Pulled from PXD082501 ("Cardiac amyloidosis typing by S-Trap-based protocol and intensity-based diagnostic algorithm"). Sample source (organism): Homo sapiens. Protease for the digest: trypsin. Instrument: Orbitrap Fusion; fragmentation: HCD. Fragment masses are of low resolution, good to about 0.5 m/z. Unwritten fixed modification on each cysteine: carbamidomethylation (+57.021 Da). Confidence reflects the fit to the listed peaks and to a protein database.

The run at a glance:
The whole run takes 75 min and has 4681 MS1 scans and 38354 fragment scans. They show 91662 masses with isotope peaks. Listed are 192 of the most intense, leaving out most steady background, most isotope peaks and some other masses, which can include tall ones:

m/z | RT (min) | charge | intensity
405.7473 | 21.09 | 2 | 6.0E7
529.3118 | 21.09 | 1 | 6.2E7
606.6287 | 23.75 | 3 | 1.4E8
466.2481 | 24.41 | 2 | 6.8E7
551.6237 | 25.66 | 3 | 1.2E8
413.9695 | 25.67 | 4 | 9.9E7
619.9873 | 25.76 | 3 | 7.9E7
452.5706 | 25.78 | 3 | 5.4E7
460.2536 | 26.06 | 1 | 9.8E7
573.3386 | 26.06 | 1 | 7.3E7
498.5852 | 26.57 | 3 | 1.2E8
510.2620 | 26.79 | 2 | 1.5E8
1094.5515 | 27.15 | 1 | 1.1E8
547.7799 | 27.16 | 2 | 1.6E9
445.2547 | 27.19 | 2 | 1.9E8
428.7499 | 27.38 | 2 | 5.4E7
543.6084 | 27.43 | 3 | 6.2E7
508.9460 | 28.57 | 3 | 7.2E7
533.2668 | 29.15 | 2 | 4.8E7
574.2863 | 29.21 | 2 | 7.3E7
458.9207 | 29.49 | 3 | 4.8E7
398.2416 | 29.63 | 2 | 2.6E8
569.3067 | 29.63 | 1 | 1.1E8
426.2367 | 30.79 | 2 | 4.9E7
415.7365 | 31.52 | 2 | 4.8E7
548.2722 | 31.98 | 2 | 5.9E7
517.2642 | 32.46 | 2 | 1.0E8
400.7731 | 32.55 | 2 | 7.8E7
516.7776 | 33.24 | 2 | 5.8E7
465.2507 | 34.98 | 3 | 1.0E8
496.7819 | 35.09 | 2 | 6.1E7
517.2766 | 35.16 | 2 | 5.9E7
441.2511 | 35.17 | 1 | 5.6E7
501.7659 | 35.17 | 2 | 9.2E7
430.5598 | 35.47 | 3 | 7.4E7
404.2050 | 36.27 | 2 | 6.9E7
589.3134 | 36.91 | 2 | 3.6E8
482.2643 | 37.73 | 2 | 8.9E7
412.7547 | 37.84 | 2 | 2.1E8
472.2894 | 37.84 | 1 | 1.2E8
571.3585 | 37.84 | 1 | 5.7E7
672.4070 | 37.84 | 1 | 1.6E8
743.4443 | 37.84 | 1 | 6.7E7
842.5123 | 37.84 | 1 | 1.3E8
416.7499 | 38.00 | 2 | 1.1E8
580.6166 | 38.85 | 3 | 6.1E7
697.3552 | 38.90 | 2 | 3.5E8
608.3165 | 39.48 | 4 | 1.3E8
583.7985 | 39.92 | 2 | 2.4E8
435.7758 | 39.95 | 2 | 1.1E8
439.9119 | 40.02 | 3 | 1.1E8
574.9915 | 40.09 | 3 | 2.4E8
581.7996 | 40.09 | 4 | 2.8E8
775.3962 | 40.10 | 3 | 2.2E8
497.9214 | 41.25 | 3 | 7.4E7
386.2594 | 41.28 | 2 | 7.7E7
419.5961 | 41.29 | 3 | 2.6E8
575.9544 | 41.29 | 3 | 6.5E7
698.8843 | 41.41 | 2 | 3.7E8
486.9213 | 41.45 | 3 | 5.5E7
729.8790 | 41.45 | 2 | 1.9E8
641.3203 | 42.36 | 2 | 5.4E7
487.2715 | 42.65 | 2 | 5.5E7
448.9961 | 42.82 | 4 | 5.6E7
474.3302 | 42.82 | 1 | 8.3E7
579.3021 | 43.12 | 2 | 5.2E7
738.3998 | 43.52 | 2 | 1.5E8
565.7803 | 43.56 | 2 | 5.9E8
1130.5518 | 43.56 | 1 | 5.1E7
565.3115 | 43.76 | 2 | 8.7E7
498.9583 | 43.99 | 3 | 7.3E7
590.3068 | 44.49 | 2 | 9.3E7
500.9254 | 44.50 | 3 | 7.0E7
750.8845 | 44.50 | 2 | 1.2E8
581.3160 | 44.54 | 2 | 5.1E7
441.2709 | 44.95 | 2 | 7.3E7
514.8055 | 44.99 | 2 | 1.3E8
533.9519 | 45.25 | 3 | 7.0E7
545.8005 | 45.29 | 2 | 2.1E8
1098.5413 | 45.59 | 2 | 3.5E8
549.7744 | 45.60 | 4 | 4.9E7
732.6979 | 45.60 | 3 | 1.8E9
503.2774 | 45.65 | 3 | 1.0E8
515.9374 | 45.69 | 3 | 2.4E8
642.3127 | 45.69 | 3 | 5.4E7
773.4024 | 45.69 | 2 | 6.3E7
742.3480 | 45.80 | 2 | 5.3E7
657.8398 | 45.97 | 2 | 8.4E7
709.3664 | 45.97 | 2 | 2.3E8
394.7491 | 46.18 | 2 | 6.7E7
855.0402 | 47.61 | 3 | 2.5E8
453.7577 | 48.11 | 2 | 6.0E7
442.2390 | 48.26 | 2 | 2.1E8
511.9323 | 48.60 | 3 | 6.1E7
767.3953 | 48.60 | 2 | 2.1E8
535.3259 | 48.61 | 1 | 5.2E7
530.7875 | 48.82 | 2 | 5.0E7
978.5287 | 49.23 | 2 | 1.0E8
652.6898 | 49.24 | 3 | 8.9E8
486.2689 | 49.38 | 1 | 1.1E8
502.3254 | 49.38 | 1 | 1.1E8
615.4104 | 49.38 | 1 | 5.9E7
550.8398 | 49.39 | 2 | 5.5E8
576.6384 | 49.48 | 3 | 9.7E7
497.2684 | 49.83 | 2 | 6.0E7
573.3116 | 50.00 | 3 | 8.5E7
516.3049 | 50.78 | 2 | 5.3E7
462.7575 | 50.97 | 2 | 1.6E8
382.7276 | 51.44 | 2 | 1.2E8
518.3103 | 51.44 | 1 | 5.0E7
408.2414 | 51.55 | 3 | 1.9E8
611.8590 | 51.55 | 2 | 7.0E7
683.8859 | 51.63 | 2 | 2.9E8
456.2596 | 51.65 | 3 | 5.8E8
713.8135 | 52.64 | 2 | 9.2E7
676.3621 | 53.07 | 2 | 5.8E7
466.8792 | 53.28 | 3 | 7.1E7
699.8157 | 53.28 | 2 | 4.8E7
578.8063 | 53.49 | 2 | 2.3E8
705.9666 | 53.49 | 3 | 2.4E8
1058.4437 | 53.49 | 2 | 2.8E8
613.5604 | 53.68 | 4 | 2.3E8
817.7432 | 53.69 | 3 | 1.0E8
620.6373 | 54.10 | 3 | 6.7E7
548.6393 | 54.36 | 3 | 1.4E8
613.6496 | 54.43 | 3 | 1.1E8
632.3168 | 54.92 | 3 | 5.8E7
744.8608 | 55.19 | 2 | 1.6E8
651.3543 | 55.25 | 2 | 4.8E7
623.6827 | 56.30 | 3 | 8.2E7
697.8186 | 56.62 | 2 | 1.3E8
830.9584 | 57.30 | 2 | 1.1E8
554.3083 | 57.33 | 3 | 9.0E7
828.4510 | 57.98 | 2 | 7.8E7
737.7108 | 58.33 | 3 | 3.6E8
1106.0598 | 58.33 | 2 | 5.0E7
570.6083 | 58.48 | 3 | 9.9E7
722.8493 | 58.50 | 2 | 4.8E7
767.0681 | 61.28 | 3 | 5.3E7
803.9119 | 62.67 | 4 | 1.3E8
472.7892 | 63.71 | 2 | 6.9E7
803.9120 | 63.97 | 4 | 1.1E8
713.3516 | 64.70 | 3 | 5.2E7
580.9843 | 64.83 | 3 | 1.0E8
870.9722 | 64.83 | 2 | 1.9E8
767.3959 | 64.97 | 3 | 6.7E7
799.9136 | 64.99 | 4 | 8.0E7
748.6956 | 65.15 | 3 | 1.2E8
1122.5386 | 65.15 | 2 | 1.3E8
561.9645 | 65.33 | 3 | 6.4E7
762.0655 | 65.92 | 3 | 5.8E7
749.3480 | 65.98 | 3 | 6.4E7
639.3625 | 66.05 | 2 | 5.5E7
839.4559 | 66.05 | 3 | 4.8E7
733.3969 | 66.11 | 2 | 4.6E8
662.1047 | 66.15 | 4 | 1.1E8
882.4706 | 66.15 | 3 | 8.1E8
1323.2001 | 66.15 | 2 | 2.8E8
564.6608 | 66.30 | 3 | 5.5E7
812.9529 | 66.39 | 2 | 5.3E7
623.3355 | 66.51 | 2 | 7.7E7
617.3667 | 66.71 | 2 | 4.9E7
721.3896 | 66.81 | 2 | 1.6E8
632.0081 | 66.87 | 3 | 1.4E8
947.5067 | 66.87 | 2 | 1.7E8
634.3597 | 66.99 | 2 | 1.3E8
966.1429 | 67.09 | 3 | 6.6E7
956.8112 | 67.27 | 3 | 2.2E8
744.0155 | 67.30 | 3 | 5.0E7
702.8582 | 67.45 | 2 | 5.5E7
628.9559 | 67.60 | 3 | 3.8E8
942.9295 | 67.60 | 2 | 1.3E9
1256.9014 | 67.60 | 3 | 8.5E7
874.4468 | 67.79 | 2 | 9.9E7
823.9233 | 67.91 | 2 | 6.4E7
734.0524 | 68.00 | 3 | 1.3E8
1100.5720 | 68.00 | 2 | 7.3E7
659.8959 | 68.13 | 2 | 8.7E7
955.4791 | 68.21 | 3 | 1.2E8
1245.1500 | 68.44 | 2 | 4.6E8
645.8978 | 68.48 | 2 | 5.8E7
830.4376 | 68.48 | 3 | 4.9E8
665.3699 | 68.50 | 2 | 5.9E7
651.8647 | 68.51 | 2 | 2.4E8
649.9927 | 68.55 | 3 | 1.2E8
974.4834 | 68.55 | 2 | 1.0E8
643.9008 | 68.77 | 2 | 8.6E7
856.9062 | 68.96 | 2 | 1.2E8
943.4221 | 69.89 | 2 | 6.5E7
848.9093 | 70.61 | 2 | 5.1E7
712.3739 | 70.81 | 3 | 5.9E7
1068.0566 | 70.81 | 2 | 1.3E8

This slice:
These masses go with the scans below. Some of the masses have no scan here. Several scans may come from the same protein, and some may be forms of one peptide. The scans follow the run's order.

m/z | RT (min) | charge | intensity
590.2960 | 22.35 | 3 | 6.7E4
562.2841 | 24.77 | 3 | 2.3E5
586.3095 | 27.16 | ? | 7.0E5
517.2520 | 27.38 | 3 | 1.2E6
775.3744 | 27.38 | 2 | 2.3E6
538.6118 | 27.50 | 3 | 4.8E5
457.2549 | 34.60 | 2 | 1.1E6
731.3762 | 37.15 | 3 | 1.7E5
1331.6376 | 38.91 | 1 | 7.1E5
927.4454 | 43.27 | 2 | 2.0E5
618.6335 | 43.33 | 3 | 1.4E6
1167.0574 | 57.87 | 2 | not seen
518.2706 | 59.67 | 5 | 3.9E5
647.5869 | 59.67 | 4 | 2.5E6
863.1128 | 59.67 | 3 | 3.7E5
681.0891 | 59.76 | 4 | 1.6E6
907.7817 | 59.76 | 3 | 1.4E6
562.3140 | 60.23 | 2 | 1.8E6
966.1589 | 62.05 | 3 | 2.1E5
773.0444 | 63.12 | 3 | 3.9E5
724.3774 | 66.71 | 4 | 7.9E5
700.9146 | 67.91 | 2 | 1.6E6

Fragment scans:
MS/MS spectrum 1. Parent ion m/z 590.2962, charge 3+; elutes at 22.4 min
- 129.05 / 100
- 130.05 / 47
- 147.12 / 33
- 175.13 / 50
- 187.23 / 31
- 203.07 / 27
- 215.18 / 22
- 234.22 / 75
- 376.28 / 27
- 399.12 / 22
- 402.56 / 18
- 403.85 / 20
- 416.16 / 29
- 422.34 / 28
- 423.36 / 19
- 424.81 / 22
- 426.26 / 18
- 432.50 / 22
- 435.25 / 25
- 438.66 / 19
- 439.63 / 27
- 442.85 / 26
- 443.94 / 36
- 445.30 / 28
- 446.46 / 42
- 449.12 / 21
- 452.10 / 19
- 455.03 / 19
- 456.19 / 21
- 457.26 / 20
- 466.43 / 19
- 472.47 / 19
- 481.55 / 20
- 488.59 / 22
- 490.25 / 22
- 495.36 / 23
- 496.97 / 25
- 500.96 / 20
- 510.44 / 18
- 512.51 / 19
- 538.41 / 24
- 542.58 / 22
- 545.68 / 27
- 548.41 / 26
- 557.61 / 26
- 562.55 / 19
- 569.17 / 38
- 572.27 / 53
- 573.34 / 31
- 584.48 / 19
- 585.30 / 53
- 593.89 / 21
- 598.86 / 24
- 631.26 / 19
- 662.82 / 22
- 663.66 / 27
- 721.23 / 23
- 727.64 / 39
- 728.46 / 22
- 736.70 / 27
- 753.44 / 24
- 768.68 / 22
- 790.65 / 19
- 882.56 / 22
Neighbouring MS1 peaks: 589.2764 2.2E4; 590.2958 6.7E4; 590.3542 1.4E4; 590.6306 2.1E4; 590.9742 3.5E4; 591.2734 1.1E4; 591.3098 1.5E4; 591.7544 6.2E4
Match: TTIKEISM(ox)QKEDDSK
Certainty: very likely
Also possible: n/a
Protein: Desmoplakin (DSP, P15924)
Assignments: 147.12 (y1), 234.22 (y2), 721.23 (y6), 542.58 (y9 2+), 598.86 (y10 2+), 727.64 (y12 2+), 203.07 (b2), 129.05 (y1-H2O), 426.26 (b4-H2O), 175.13 (a2), 584.48 (precursor-H2O 3+)

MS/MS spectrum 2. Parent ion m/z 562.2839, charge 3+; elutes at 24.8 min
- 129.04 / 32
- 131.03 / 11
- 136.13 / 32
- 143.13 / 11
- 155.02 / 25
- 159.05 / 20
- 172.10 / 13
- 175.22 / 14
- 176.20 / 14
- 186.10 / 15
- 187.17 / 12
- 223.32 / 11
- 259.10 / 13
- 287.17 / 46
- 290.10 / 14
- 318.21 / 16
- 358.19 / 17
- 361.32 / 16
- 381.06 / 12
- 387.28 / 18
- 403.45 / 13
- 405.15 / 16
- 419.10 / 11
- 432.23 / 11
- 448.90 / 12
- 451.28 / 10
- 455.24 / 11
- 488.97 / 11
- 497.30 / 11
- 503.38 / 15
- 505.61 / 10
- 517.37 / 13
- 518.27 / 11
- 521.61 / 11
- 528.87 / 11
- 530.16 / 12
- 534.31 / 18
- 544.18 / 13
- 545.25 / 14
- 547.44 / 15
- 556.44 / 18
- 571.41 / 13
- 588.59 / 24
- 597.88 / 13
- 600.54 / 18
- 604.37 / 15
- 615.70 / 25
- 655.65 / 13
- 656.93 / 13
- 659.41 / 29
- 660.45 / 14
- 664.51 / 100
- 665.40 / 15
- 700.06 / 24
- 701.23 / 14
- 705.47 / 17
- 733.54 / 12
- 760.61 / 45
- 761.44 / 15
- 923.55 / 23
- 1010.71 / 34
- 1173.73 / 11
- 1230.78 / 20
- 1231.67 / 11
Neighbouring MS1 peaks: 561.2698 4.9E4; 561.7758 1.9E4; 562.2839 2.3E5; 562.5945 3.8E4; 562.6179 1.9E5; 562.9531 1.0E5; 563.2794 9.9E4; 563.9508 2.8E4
Match: TGQAPGYSYTAANK(me)NK
Certainty: likely
Also possible: TGQAPGYSYTAANKNK(me) [long shot]
The peaks do not settle the modification site.
Protein: Cytochrome c (CYCS, P99999)
Assignments (best match): 403.45 (y3), 517.37 (y4), 588.59 (y5), 659.41 (y6), 760.61 (y7), 923.55 (y8), 1010.71 (y9), 1173.73 (y10), 1230.78 (y11), 664.51 (y12 2+), 700.06 (y13 2+), 528.87 (y15 3+), 159.05 (b2), 287.17 (b3), 358.19 (b4), 455.24 (b5), 129.04 (y1-H2O), 571.41 (y5-NH3), 131.03 (a2 or y2 2+), 259.10 (a3 or y4 2+), 556.44 (precursor-H2O 3+), 136.13 (Imm-Y), 660.45 (y6 isotope), 761.44 (y7 isotope), 1231.67 (y11 isotope)

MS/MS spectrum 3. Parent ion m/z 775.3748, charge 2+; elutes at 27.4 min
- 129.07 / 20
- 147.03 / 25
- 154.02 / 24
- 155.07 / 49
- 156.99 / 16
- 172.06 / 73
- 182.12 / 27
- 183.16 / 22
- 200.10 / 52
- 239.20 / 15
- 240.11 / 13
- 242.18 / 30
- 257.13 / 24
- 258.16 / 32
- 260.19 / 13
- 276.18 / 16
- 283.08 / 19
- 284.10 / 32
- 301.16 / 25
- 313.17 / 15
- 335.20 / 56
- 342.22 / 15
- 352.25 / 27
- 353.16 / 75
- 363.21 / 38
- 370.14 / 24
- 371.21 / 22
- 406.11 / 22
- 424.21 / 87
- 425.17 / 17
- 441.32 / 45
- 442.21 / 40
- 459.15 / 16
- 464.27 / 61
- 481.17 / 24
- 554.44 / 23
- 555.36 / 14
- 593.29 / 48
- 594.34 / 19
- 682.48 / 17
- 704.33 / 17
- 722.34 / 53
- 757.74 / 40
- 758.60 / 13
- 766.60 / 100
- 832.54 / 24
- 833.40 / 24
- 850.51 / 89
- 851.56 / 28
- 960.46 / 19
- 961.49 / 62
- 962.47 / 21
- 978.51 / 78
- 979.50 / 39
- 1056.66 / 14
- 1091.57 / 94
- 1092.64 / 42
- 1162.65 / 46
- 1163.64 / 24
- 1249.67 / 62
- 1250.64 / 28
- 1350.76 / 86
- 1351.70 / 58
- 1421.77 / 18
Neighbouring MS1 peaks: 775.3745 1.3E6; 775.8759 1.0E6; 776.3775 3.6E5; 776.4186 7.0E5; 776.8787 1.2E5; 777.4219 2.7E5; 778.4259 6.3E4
Match: QATSALQQEETSEK
Certainty: near certain
Also possible: n/a
Protein: Myomesin-1 (MYOM1, P52179)
Assignments: 147.03 (y1), 276.18 (y2), 363.21 (y3), 464.27 (y4), 593.29 (y5), 722.34 (y6), 850.51 (y7), 978.51 (y8), 1091.57 (y9), 1162.65 (y10), 1249.67 (y11), 1350.76 (y12), 1421.77 (y13), 200.10 (b2), 301.16 (b3), 459.15 (b5), 129.07 (y1-H2O), 704.33 (y6-H2O), 960.46 (y8-H2O), 182.12 (b2-H2O), 283.08 (b3-H2O), 284.10 (b3-NH3), 370.14 (b4-H2O), 441.32 (b5-H2O), 554.44 (b6-H2O), 682.48 (b7-H2O), 172.06 (a2), 766.60 (precursor-H2O 2+), 594.34 (y5 isotope), 851.56 (y7 isotope), 979.50 (y8 isotope), 1092.64 (y9 isotope), 1163.64 (y10 isotope), 1250.64 (y11 isotope), 1351.70 (y12 isotope)

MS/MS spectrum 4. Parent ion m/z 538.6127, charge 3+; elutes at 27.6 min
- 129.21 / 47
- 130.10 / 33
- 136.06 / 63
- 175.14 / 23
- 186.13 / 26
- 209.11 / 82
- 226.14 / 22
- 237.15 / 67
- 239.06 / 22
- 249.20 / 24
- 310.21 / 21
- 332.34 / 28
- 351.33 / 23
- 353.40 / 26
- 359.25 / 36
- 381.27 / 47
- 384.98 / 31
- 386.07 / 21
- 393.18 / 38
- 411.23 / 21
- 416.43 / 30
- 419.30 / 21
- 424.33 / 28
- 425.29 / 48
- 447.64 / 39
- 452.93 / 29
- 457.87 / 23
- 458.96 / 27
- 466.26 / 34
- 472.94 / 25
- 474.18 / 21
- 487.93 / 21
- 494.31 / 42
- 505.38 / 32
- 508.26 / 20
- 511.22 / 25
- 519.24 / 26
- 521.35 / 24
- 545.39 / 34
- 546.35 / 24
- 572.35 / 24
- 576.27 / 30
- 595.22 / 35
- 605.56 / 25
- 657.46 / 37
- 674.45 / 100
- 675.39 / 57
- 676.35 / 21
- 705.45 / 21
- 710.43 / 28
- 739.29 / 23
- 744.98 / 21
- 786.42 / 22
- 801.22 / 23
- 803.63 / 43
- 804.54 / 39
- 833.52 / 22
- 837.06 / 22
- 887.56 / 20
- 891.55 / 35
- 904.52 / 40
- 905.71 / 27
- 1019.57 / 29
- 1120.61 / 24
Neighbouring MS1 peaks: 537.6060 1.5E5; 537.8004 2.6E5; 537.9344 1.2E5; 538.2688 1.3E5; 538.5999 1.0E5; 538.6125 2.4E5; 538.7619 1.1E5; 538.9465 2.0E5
Match: HVSGITDTEEERIK
Certainty: near certain
Also possible: n/a
Protein: Myomesin-1 (MYOM1, P52179)
Assignments: 416.43 (y3), 545.39 (y4), 674.45 (y5), 803.63 (y6), 904.52 (y7), 452.93 (y7 2+), 1019.57 (y8), 1120.61 (y9), 739.29 (y13 2+), 237.15 (b2), 381.27 (b4), 494.31 (b5), 595.22 (b6), 710.43 (b7), 129.21 (y1-H2O), 786.42 (y6-NH3), 209.11 (a2), 675.39 (y5 isotope), 905.71 (y7 isotope)

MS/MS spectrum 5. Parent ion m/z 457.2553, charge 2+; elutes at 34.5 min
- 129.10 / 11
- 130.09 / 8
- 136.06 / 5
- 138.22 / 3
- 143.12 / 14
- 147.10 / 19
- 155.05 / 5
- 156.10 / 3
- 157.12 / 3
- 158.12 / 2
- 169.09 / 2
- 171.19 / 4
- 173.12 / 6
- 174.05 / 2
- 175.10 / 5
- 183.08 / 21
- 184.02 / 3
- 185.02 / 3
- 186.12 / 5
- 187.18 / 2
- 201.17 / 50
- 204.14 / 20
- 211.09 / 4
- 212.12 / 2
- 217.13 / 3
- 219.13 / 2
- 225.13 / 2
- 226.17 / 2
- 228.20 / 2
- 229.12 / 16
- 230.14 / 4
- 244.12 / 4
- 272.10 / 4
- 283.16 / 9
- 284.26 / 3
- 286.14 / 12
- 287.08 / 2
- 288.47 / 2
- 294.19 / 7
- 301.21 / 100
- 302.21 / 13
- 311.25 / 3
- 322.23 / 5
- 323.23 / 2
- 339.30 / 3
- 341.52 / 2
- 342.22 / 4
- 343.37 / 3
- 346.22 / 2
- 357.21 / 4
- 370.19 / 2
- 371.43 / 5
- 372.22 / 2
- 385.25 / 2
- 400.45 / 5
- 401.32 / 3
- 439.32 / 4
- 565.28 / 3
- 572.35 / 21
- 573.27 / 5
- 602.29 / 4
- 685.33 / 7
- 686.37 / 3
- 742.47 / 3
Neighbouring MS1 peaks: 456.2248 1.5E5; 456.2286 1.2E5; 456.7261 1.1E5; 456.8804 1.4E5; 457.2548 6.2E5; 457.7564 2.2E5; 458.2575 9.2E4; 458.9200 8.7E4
Match: EVIDGVPGK
Certainty: near certain
Also possible: n/a
Protein: Myomesin-1 (MYOM1, P52179)
Assignments: 147.10 (y1), 204.14 (y2), 301.21 (y3), 572.35 (y6), 685.33 (y7), 229.12 (b2), 342.22 (b3), 129.10 (y1-H2O), 186.12 (y2-H2O), 283.16 (y3-H2O), 211.09 (b2-H2O), 201.17 (a2), 573.27 (y6 isotope), 686.37 (y7 isotope)

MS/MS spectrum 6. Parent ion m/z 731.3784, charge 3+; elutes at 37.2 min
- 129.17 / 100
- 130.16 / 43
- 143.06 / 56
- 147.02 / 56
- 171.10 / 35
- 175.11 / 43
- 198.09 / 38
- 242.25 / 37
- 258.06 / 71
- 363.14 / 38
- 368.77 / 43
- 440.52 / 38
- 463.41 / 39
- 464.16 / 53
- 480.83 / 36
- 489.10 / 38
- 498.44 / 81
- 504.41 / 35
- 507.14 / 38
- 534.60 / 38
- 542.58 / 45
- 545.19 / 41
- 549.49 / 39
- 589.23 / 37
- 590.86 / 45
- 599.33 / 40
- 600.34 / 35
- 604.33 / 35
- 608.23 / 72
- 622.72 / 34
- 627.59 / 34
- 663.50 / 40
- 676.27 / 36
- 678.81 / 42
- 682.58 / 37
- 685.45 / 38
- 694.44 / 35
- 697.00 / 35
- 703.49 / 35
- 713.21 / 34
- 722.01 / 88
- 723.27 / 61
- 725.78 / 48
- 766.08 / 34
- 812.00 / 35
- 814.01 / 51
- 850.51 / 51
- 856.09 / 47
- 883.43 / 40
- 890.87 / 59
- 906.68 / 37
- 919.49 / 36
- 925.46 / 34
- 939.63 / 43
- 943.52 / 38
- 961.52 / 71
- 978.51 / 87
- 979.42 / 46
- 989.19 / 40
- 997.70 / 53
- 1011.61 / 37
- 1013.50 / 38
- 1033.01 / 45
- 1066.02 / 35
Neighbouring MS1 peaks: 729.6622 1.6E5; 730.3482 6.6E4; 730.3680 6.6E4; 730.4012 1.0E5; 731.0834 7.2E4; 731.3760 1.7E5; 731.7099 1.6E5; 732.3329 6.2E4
Against scan 3, the neutral mass is about 642.38 Da heavier. The peaks in common include scan 3's y1, y3, y4, y7 and y8. Shifted by that mass: scan 3's b3 to 943.52 (b9 here).
Match: QSVVSK(me)QATSALQQEETSEK
Certainty: likely
Also possible: n/a
Protein: Myomesin-1 (MYOM1, P52179), if the peptide is right
Assignments: 147.02 (y1), 363.14 (y3), 464.16 (y4), 850.51 (y7), 978.51 (y8), 676.27 (y12 2+), 939.63 (y17 2+), 989.19 (y18 2+), 1033.01 (y19 2+), 943.52 (b9), 979.42 (y8 isotope)

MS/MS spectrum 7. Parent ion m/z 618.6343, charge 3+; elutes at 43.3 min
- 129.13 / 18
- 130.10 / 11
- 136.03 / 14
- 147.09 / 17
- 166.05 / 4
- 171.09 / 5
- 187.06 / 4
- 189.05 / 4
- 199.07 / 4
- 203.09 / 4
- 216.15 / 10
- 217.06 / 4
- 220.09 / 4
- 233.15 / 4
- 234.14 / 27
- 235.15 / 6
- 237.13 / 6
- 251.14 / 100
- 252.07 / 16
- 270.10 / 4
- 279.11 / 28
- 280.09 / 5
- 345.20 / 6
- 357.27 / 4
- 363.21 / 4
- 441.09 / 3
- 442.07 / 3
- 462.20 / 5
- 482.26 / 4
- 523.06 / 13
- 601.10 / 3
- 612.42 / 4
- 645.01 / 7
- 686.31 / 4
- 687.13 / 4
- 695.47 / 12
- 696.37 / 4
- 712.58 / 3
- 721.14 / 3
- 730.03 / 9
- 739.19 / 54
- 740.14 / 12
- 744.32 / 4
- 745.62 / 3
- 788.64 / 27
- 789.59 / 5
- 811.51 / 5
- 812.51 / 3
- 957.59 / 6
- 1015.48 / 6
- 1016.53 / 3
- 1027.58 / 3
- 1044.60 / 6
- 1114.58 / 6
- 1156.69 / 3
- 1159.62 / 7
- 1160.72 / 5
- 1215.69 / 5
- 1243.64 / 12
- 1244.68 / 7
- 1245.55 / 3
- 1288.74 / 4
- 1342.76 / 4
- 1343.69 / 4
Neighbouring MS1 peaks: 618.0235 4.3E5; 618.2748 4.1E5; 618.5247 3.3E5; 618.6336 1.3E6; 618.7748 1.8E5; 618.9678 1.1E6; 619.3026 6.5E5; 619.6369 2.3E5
Match: DYVSTEDSPRLEVESK
Certainty: near certain
Also possible: n/a
Protein: Myomesin-1 (MYOM1, P52179)
Assignments: 147.09 (y1), 234.14 (y2), 363.21 (y3), 462.20 (y4), 957.59 (y8), 1044.60 (y9), 523.06 (y9 2+), 1159.62 (y10), 1288.74 (y11), 645.01 (y11 2+), 695.47 (y12 2+), 739.19 (y13 2+), 788.64 (y14 2+), 279.11 (b2), 129.13 (y1-H2O), 216.15 (y2-H2O), 345.20 (y3-H2O), 1027.58 (y9-NH3), 730.03 (y13-H2O 2+), 251.14 (a2), 136.03 (Imm-Y), 1160.72 (y10 isotope)

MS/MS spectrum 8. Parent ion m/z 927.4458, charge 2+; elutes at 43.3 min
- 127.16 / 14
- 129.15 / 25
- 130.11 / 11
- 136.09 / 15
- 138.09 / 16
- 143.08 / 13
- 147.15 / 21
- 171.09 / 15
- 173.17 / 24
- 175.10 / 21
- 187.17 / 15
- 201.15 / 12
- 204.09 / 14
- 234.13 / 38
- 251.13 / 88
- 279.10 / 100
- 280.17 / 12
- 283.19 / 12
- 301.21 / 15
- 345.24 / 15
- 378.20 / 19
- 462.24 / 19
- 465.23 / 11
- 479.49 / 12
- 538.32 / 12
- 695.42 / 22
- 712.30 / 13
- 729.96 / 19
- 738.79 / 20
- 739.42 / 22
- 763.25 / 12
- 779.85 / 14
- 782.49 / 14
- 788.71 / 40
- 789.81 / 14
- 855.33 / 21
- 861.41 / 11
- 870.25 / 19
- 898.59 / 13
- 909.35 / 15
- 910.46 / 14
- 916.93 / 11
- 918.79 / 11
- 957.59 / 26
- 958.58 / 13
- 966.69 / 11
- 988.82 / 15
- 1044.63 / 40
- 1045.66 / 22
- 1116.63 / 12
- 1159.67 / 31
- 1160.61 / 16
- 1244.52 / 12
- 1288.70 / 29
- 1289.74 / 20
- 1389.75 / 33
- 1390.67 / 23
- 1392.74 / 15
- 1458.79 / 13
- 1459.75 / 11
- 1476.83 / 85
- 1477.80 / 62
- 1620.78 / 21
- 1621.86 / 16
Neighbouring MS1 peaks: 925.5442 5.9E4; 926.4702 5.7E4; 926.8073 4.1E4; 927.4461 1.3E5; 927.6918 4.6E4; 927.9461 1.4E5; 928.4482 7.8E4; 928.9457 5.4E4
The same neutral mass as scan 7, in a different charge state and at about the same time. Shared peaks include scan 7's y1, y2, y4, y8, y9, y10, y11 and y14 2+.
Match: DYVSTEDSPRLEVESK
Certainty: near certain
Also possible: n/a
Protein: Myomesin-1 (MYOM1, P52179)
Assignments: 147.15 (y1), 234.13 (y2), 462.24 (y4), 957.59 (y8), 479.49 (y8 2+), 1044.63 (y9), 1159.67 (y10), 1288.70 (y11), 1389.75 (y12), 1476.83 (y13), 788.71 (y14 2+), 870.25 (y15 2+), 279.10 (b2), 378.20 (b3), 465.23 (b4), 1392.74 (b12), 1620.78 (b14), 129.15 (y1-H2O), 345.24 (y3-H2O), 1458.79 (y13-H2O), 251.13 (a2), 538.32 (a5), 695.42 (b6 or y12 2+), 918.79 (precursor-H2O 2+), 136.09 (Imm-Y), 958.58 (y8 isotope), 1045.66 (y9 isotope), 1160.61 (y10 isotope), 1289.74 (y11 isotope), 1390.67 (y12 isotope), 1477.80 (y13 isotope), 1621.86 (b14 isotope)

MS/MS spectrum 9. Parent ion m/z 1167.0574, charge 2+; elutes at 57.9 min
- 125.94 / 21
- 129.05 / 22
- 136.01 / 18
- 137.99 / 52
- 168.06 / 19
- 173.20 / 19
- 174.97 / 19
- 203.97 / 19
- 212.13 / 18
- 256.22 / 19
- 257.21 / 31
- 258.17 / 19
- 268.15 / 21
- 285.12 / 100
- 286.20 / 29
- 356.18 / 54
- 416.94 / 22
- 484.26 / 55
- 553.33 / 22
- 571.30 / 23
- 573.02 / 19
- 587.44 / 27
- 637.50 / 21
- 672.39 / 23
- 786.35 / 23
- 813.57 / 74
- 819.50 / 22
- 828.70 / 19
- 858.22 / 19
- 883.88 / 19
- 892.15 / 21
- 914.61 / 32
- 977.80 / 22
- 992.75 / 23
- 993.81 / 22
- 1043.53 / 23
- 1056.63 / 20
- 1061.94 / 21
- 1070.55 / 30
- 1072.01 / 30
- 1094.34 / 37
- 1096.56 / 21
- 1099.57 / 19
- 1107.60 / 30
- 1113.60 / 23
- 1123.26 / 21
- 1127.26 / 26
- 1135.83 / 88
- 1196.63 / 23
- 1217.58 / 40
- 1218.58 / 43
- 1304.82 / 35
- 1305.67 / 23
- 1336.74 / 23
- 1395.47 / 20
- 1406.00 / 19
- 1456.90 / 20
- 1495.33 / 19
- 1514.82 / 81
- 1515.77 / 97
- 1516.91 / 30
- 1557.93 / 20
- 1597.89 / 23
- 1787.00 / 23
Match: FHAGASTM(ox)PLSFGVTPYGYASR
Certainty: near certain
Also possible: n/a
Protein: Myomesin-1 (MYOM1, P52179)
Assignments: 553.33 (y5), 813.57 (y7), 914.61 (y8), 1070.55 (y10), 1217.58 (y11), 1304.82 (y12), 1514.82 (y14), 285.12 (b2), 356.18 (b3), 484.26 (b5), 571.30 (b6), 672.39 (b7), 819.50 (b8), 268.15 (b2-NH3), 257.21 (a2), 136.01 (Imm-Y), 1305.67 (y12 isotope)

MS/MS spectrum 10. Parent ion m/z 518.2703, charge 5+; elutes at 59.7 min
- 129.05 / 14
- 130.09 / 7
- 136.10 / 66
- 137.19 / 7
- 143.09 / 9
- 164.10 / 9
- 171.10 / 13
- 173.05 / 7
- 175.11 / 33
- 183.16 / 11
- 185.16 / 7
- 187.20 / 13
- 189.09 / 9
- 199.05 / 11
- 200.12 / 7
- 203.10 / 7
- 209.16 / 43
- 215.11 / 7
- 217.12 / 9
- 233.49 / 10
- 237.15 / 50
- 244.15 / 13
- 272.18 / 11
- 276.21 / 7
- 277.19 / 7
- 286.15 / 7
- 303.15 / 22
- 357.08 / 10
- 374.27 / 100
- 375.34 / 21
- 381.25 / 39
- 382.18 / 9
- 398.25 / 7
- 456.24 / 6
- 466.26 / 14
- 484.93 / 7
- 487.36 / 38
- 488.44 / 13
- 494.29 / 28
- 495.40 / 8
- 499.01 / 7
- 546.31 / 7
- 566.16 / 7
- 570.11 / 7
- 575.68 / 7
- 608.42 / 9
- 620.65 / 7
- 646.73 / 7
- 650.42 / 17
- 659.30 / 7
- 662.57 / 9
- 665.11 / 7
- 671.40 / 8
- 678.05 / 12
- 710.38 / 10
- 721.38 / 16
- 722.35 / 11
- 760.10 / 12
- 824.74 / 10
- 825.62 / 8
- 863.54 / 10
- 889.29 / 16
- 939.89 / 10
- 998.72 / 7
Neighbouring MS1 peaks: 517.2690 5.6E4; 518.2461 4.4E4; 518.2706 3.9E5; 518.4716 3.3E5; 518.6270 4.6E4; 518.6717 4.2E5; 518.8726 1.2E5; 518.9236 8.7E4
Against scan 4, the neutral mass is about 973.50 Da heavier. Shared peaks include scan 4's b2, b4, b5 and b7. Moved by the same mass, divided by the ion's charge: that scan's y7 2+ to 939.89 (y16 2+ here).
Match: HVSGITDTEEERIKEAAAYIAQR
Certainty: near certain
Also possible: n/a
Protein: Myomesin-1 (MYOM1, P52179)
Assignments: 175.11 (y1), 303.15 (y2), 374.27 (y3), 487.36 (y4), 244.15 (y4 2+), 650.42 (y5), 721.38 (y6), 863.54 (y8), 760.10 (y13 2+), 824.74 (y14 2+), 939.89 (y16 2+), 237.15 (b2), 381.25 (b4), 494.29 (b5), 710.38 (b7), 678.05 (b12 2+), 286.15 (y2-NH3), 608.42 (y11-H2O 2+), 209.16 (a2), 466.26 (a5), 136.10 (Imm-Y), 375.34 (y3 isotope), 382.18 (b4 isotope), 488.44 (y4 isotope), 495.40 (b5 isotope)

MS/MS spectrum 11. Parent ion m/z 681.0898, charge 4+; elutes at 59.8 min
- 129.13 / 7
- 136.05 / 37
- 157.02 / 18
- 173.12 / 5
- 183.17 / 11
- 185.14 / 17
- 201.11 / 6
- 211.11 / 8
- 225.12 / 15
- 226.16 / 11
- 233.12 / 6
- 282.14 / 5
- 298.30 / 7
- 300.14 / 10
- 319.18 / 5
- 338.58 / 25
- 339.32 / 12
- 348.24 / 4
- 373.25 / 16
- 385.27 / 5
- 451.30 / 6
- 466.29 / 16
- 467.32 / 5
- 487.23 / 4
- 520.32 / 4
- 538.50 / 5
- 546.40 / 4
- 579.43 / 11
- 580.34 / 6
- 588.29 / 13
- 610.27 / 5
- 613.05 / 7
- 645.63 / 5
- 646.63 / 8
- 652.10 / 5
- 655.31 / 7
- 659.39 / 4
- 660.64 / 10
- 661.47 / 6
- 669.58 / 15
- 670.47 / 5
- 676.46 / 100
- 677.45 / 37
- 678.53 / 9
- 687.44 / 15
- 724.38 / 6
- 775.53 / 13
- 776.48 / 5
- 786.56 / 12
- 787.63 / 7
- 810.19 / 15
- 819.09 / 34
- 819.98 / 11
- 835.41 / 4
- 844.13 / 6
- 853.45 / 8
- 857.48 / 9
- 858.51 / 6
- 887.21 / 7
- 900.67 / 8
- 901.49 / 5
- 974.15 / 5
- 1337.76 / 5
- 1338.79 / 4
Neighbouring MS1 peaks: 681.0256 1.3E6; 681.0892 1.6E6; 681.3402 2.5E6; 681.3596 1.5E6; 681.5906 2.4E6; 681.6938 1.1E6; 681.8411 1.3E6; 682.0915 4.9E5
Match: HSLLSGEEKENLPSDYM(ox)VPIFSGR
Certainty: near certain
Also possible: n/a
Protein: Myomesin-1 (MYOM1, P52179)
Assignments: 319.18 (y3), 466.29 (y4), 579.43 (y5), 676.46 (y6), 775.53 (y7), 225.12 (b2), 451.30 (b4), 538.50 (b5), 298.30 (b6 2+), 724.38 (b7), 853.45 (b8), 613.05 (b11 2+), 1337.76 (b12), 669.58 (b12 2+), 819.09 (b15 2+), 900.67 (b16 2+), 974.15 (b17 2+), 659.39 (y6-NH3), 520.32 (b5-H2O), 835.41 (b8-H2O), 660.64 (b12-H2O 2+), 810.19 (b15-H2O 2+), 136.05 (Imm-Y), 467.32 (y4 isotope), 677.45 (y6 isotope), 776.48 (y7 isotope), 1338.79 (b12 isotope)

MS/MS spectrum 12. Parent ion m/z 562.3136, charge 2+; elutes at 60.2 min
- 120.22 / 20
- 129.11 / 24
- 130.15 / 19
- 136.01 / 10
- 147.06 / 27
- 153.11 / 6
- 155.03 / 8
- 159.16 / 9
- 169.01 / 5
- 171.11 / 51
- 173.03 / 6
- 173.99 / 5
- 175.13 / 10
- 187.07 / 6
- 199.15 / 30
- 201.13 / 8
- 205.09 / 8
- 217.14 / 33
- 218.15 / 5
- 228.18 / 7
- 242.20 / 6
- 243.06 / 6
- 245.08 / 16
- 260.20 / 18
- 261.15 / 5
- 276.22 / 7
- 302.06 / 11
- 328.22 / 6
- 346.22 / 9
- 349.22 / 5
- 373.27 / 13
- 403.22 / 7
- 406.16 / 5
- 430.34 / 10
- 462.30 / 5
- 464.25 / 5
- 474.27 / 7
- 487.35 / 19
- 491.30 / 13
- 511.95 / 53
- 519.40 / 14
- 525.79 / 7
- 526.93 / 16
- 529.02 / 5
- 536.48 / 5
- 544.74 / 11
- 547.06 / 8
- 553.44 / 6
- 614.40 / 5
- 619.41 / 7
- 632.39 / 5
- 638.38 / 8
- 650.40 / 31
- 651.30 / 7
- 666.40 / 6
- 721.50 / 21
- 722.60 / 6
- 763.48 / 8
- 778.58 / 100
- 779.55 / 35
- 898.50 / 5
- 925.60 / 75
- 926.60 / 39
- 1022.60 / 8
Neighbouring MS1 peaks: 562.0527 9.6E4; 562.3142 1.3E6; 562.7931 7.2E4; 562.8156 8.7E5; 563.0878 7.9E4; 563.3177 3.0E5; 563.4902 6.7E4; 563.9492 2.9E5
Match: TPFGAYGGLLK
Certainty: near certain
Also possible: n/a
Protein: 3-ketoacyl-CoA thiolase, mitochondrial (ACAA2, P42765)
Assignments: 147.06 (y1), 260.20 (y2), 373.27 (y3), 430.34 (y4), 487.35 (y5), 650.40 (y6), 721.50 (y7), 778.58 (y8), 925.60 (y9), 1022.60 (y10), 511.95 (y10 2+), 199.15 (b2), 346.22 (b3), 403.22 (b4), 474.27 (b5), 129.11 (y1-H2O), 242.20 (y2-H2O), 632.39 (y6-H2O), 328.22 (b3-H2O), 619.41 (b6-H2O), 171.11 (a2), 666.40 (a7), 553.44 (precursor-H2O 2+), 120.22 (Imm-F), 136.01 (Imm-Y), 651.30 (y6 isotope), 722.60 (y7 isotope), 779.55 (y8 isotope), 926.60 (y9 isotope)

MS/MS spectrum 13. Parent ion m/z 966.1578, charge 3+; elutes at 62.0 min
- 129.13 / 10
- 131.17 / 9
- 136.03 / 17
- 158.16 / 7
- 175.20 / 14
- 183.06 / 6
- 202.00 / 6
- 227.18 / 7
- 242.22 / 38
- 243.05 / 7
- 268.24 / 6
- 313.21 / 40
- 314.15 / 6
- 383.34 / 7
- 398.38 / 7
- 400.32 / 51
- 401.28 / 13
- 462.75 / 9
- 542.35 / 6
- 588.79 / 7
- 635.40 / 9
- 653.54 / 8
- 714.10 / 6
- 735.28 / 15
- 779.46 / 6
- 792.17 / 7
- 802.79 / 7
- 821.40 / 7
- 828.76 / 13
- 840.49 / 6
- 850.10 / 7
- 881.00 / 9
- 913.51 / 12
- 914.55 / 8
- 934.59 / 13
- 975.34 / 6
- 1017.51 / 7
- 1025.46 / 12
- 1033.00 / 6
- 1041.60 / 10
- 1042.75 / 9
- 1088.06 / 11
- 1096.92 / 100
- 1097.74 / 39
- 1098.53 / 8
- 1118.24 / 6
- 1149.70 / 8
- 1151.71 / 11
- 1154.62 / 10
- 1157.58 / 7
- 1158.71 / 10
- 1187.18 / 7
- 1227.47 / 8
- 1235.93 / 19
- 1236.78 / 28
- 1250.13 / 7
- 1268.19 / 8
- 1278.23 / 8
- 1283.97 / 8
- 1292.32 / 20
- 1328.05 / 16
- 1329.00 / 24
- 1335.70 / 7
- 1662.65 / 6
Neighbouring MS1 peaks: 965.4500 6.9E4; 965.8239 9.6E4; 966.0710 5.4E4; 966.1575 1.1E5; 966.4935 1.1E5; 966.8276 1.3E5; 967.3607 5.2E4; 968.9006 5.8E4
Match: LQALYDPINPDRETLDQ(deam)PSLTDPQR
Certainty: toss-up
Also possible: LQALYDPIN(deam)PDRETLDQPSLTDPQR [long shot]; LQALYDPINPDRETLDQPSLTDPQR picked at isotope +1 [long shot]
Protein: Transmembrane protein 143 (TMEM143, Q96AN5)
Assignments (best match): 175.20 (y1), 400.32 (y3), 913.51 (y8), 1157.58 (y10), 828.76 (y14 2+), 1096.92 (y19 2+), 1154.62 (y20 2+), 1235.93 (y21 2+), 1328.05 (y23 2+), 242.22 (b2), 313.21 (b3), 158.16 (y1-NH3), 383.34 (y3-NH3), 1025.46 (y9-NH3), 1088.06 (y19-H2O 2+), 398.38 (a4), 136.03 (Imm-Y), 401.28 (y3 isotope)

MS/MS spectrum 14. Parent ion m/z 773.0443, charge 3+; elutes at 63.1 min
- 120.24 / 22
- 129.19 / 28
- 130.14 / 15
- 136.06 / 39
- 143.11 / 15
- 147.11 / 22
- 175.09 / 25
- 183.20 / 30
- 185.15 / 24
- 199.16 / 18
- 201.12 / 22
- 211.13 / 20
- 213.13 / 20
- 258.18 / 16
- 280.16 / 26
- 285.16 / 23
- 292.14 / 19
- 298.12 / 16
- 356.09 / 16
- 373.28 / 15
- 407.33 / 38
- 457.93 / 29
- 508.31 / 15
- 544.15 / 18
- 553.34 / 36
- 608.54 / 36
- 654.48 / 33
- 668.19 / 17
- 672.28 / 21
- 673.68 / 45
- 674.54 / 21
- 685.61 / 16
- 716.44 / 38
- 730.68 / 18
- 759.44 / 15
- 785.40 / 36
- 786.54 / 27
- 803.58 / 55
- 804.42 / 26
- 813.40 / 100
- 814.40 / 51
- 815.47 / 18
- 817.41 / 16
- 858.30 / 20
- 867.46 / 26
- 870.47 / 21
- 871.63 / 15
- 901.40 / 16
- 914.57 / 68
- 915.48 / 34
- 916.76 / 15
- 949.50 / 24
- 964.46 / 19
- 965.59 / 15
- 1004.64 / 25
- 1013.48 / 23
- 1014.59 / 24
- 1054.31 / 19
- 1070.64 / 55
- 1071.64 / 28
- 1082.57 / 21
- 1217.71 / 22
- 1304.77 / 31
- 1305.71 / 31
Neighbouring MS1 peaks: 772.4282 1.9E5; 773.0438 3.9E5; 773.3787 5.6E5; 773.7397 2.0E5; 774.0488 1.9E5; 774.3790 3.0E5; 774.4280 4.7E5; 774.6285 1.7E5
Relative to scan 9, this peptide measures about 15.99 Da lighter. The peaks in common include scan 9's b2, b7, y5, y7, y8, y10, y11 and y12. Shifted by that mass: scan 9's b8 to 803.58.
Match: FHAGASTMPLSFGVTPYGYASR
Certainty: near certain
Also possible: n/a
Protein: Myomesin-1 (MYOM1, P52179)
Assignments: 175.09 (y1), 553.34 (y5), 716.44 (y6), 813.40 (y7), 407.33 (y7 2+), 914.57 (y8), 457.93 (y8 2+), 1070.64 (y10), 1217.71 (y11), 1304.77 (y12), 285.16 (b2), 143.11 (b2 2+), 672.28 (b7), 803.58 (b8), 654.48 (b7-H2O), 785.40 (b8-H2O), 1082.57 (b11-H2O), 1013.48 (y9 or b10), 120.24 (Imm-F), 136.06 (Imm-Y), 804.42 (b8 isotope), 814.40 (y7 isotope), 915.48 (y8 isotope), 1071.64 (y10 isotope), 1305.71 (y12 isotope)

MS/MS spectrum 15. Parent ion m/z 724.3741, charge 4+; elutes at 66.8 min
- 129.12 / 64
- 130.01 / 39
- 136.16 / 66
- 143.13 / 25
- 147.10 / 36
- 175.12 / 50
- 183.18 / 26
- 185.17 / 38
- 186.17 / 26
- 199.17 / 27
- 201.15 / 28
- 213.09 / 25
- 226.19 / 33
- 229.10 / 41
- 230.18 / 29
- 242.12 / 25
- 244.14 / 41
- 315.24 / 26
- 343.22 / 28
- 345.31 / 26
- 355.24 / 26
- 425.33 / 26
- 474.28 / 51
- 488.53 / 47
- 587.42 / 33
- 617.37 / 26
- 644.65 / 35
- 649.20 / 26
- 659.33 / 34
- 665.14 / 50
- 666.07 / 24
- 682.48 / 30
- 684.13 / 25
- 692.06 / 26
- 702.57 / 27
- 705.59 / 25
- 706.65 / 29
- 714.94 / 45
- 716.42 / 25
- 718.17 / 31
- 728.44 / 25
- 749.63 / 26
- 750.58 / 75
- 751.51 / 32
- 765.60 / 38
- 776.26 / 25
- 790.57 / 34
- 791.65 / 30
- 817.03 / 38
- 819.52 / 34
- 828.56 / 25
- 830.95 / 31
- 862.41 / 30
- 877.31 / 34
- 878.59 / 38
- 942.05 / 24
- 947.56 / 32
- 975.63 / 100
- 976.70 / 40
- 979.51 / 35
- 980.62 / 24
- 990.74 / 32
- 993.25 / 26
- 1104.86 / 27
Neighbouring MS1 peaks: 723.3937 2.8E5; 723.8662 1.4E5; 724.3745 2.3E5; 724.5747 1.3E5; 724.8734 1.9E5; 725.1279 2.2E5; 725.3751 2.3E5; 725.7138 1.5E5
Match: AGLSLKDM(ox)DLVEVNEAFAPQYLAVER
Certainty: near certain
Also possible: n/a
Protein: 3-ketoacyl-CoA thiolase, mitochondrial (ACAA2, P42765)
Assignments: 175.12 (y1), 474.28 (y4), 587.42 (y5), 750.58 (y6), 878.59 (y7), 975.63 (y8), 488.53 (y8 2+), 942.05 (y25 3+), 129.12 (b2), 242.12 (b3), 343.22 (b7 2+), 947.56 (b9), 136.16 (Imm-Y), 976.70 (y8 isotope)

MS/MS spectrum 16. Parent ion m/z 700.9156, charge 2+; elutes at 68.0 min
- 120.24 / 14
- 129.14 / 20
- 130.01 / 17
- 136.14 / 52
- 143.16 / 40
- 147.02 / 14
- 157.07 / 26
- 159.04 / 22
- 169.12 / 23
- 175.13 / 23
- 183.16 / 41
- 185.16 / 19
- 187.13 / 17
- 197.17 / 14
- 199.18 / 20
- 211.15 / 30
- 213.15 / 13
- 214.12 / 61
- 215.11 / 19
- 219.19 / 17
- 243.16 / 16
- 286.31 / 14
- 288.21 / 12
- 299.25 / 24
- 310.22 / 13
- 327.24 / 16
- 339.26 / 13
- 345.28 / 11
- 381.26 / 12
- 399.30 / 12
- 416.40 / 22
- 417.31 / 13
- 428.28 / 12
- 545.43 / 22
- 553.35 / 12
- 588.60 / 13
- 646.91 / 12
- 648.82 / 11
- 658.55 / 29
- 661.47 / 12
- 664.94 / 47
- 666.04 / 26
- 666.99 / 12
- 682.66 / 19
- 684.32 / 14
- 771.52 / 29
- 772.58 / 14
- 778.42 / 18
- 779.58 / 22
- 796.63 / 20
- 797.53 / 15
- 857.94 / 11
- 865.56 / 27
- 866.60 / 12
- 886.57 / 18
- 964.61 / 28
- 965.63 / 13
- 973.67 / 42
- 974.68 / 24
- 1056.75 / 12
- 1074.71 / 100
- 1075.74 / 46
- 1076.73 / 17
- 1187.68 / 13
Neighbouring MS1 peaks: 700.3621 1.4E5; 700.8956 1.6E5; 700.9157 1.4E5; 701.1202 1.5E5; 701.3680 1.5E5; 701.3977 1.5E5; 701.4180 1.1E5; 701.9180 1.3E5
Match: unknown

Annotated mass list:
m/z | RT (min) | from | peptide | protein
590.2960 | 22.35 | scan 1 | TTIKEISM(ox)QKEDDSK | DSP
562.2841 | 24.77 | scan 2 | TGQAPGYSYTAANK(me)NK (site uncertain) | CYCS
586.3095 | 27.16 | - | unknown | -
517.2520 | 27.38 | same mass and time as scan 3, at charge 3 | QATSALQQEETSEK | MYOM1
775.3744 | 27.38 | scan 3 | QATSALQQEETSEK | MYOM1
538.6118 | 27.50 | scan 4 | HVSGITDTEEERIK | MYOM1
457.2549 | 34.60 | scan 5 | EVIDGVPGK | MYOM1
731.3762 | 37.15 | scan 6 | QSVVSK(me)QATSALQQEETSEK (uncertain) | MYOM1, if the peptide is right
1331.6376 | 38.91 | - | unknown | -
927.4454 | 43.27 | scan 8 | DYVSTEDSPRLEVESK | MYOM1
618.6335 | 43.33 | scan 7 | DYVSTEDSPRLEVESK | MYOM1
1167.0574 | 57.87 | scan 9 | FHAGASTM(ox)PLSFGVTPYGYASR | MYOM1
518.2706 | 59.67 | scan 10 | HVSGITDTEEERIKEAAAYIAQR | MYOM1
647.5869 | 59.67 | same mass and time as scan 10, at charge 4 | HVSGITDTEEERIKEAAAYIAQR | MYOM1
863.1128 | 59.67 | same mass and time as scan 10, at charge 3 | HVSGITDTEEERIKEAAAYIAQR | MYOM1
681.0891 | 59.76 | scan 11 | HSLLSGEEKENLPSDYM(ox)VPIFSGR | MYOM1
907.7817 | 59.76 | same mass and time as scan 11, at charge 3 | HSLLSGEEKENLPSDYM(ox)VPIFSGR | MYOM1
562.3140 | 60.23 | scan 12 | TPFGAYGGLLK | ACAA2
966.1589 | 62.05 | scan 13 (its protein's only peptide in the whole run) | LQALYDPINPDRETLDQ(deam)PSLTDPQR (modification uncertain) | TMEM143 (rests on one peptide)
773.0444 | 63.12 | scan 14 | FHAGASTMPLSFGVTPYGYASR | MYOM1
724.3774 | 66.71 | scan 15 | AGLSLKDM(ox)DLVEVNEAFAPQYLAVER | ACAA2
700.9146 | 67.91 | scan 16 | unknown | -

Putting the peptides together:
- Scans 3, 4, 5, 7, 8, 9, 10, 11 and 14: 7 peptides of Myomesin-1 (MYOM1, P52179). These scans cover residues 121-144, 147-169, 225-238, 381-402, 974-982 and 1174-1189 of its 1685 residues. Scan 6 may belong here too.
- Scans 12 and 15: 2 peptides of 3-ketoacyl-CoA thiolase, mitochondrial (ACAA2, P42765). These scans cover residues 15-25 and 307-332 of its 397 residues.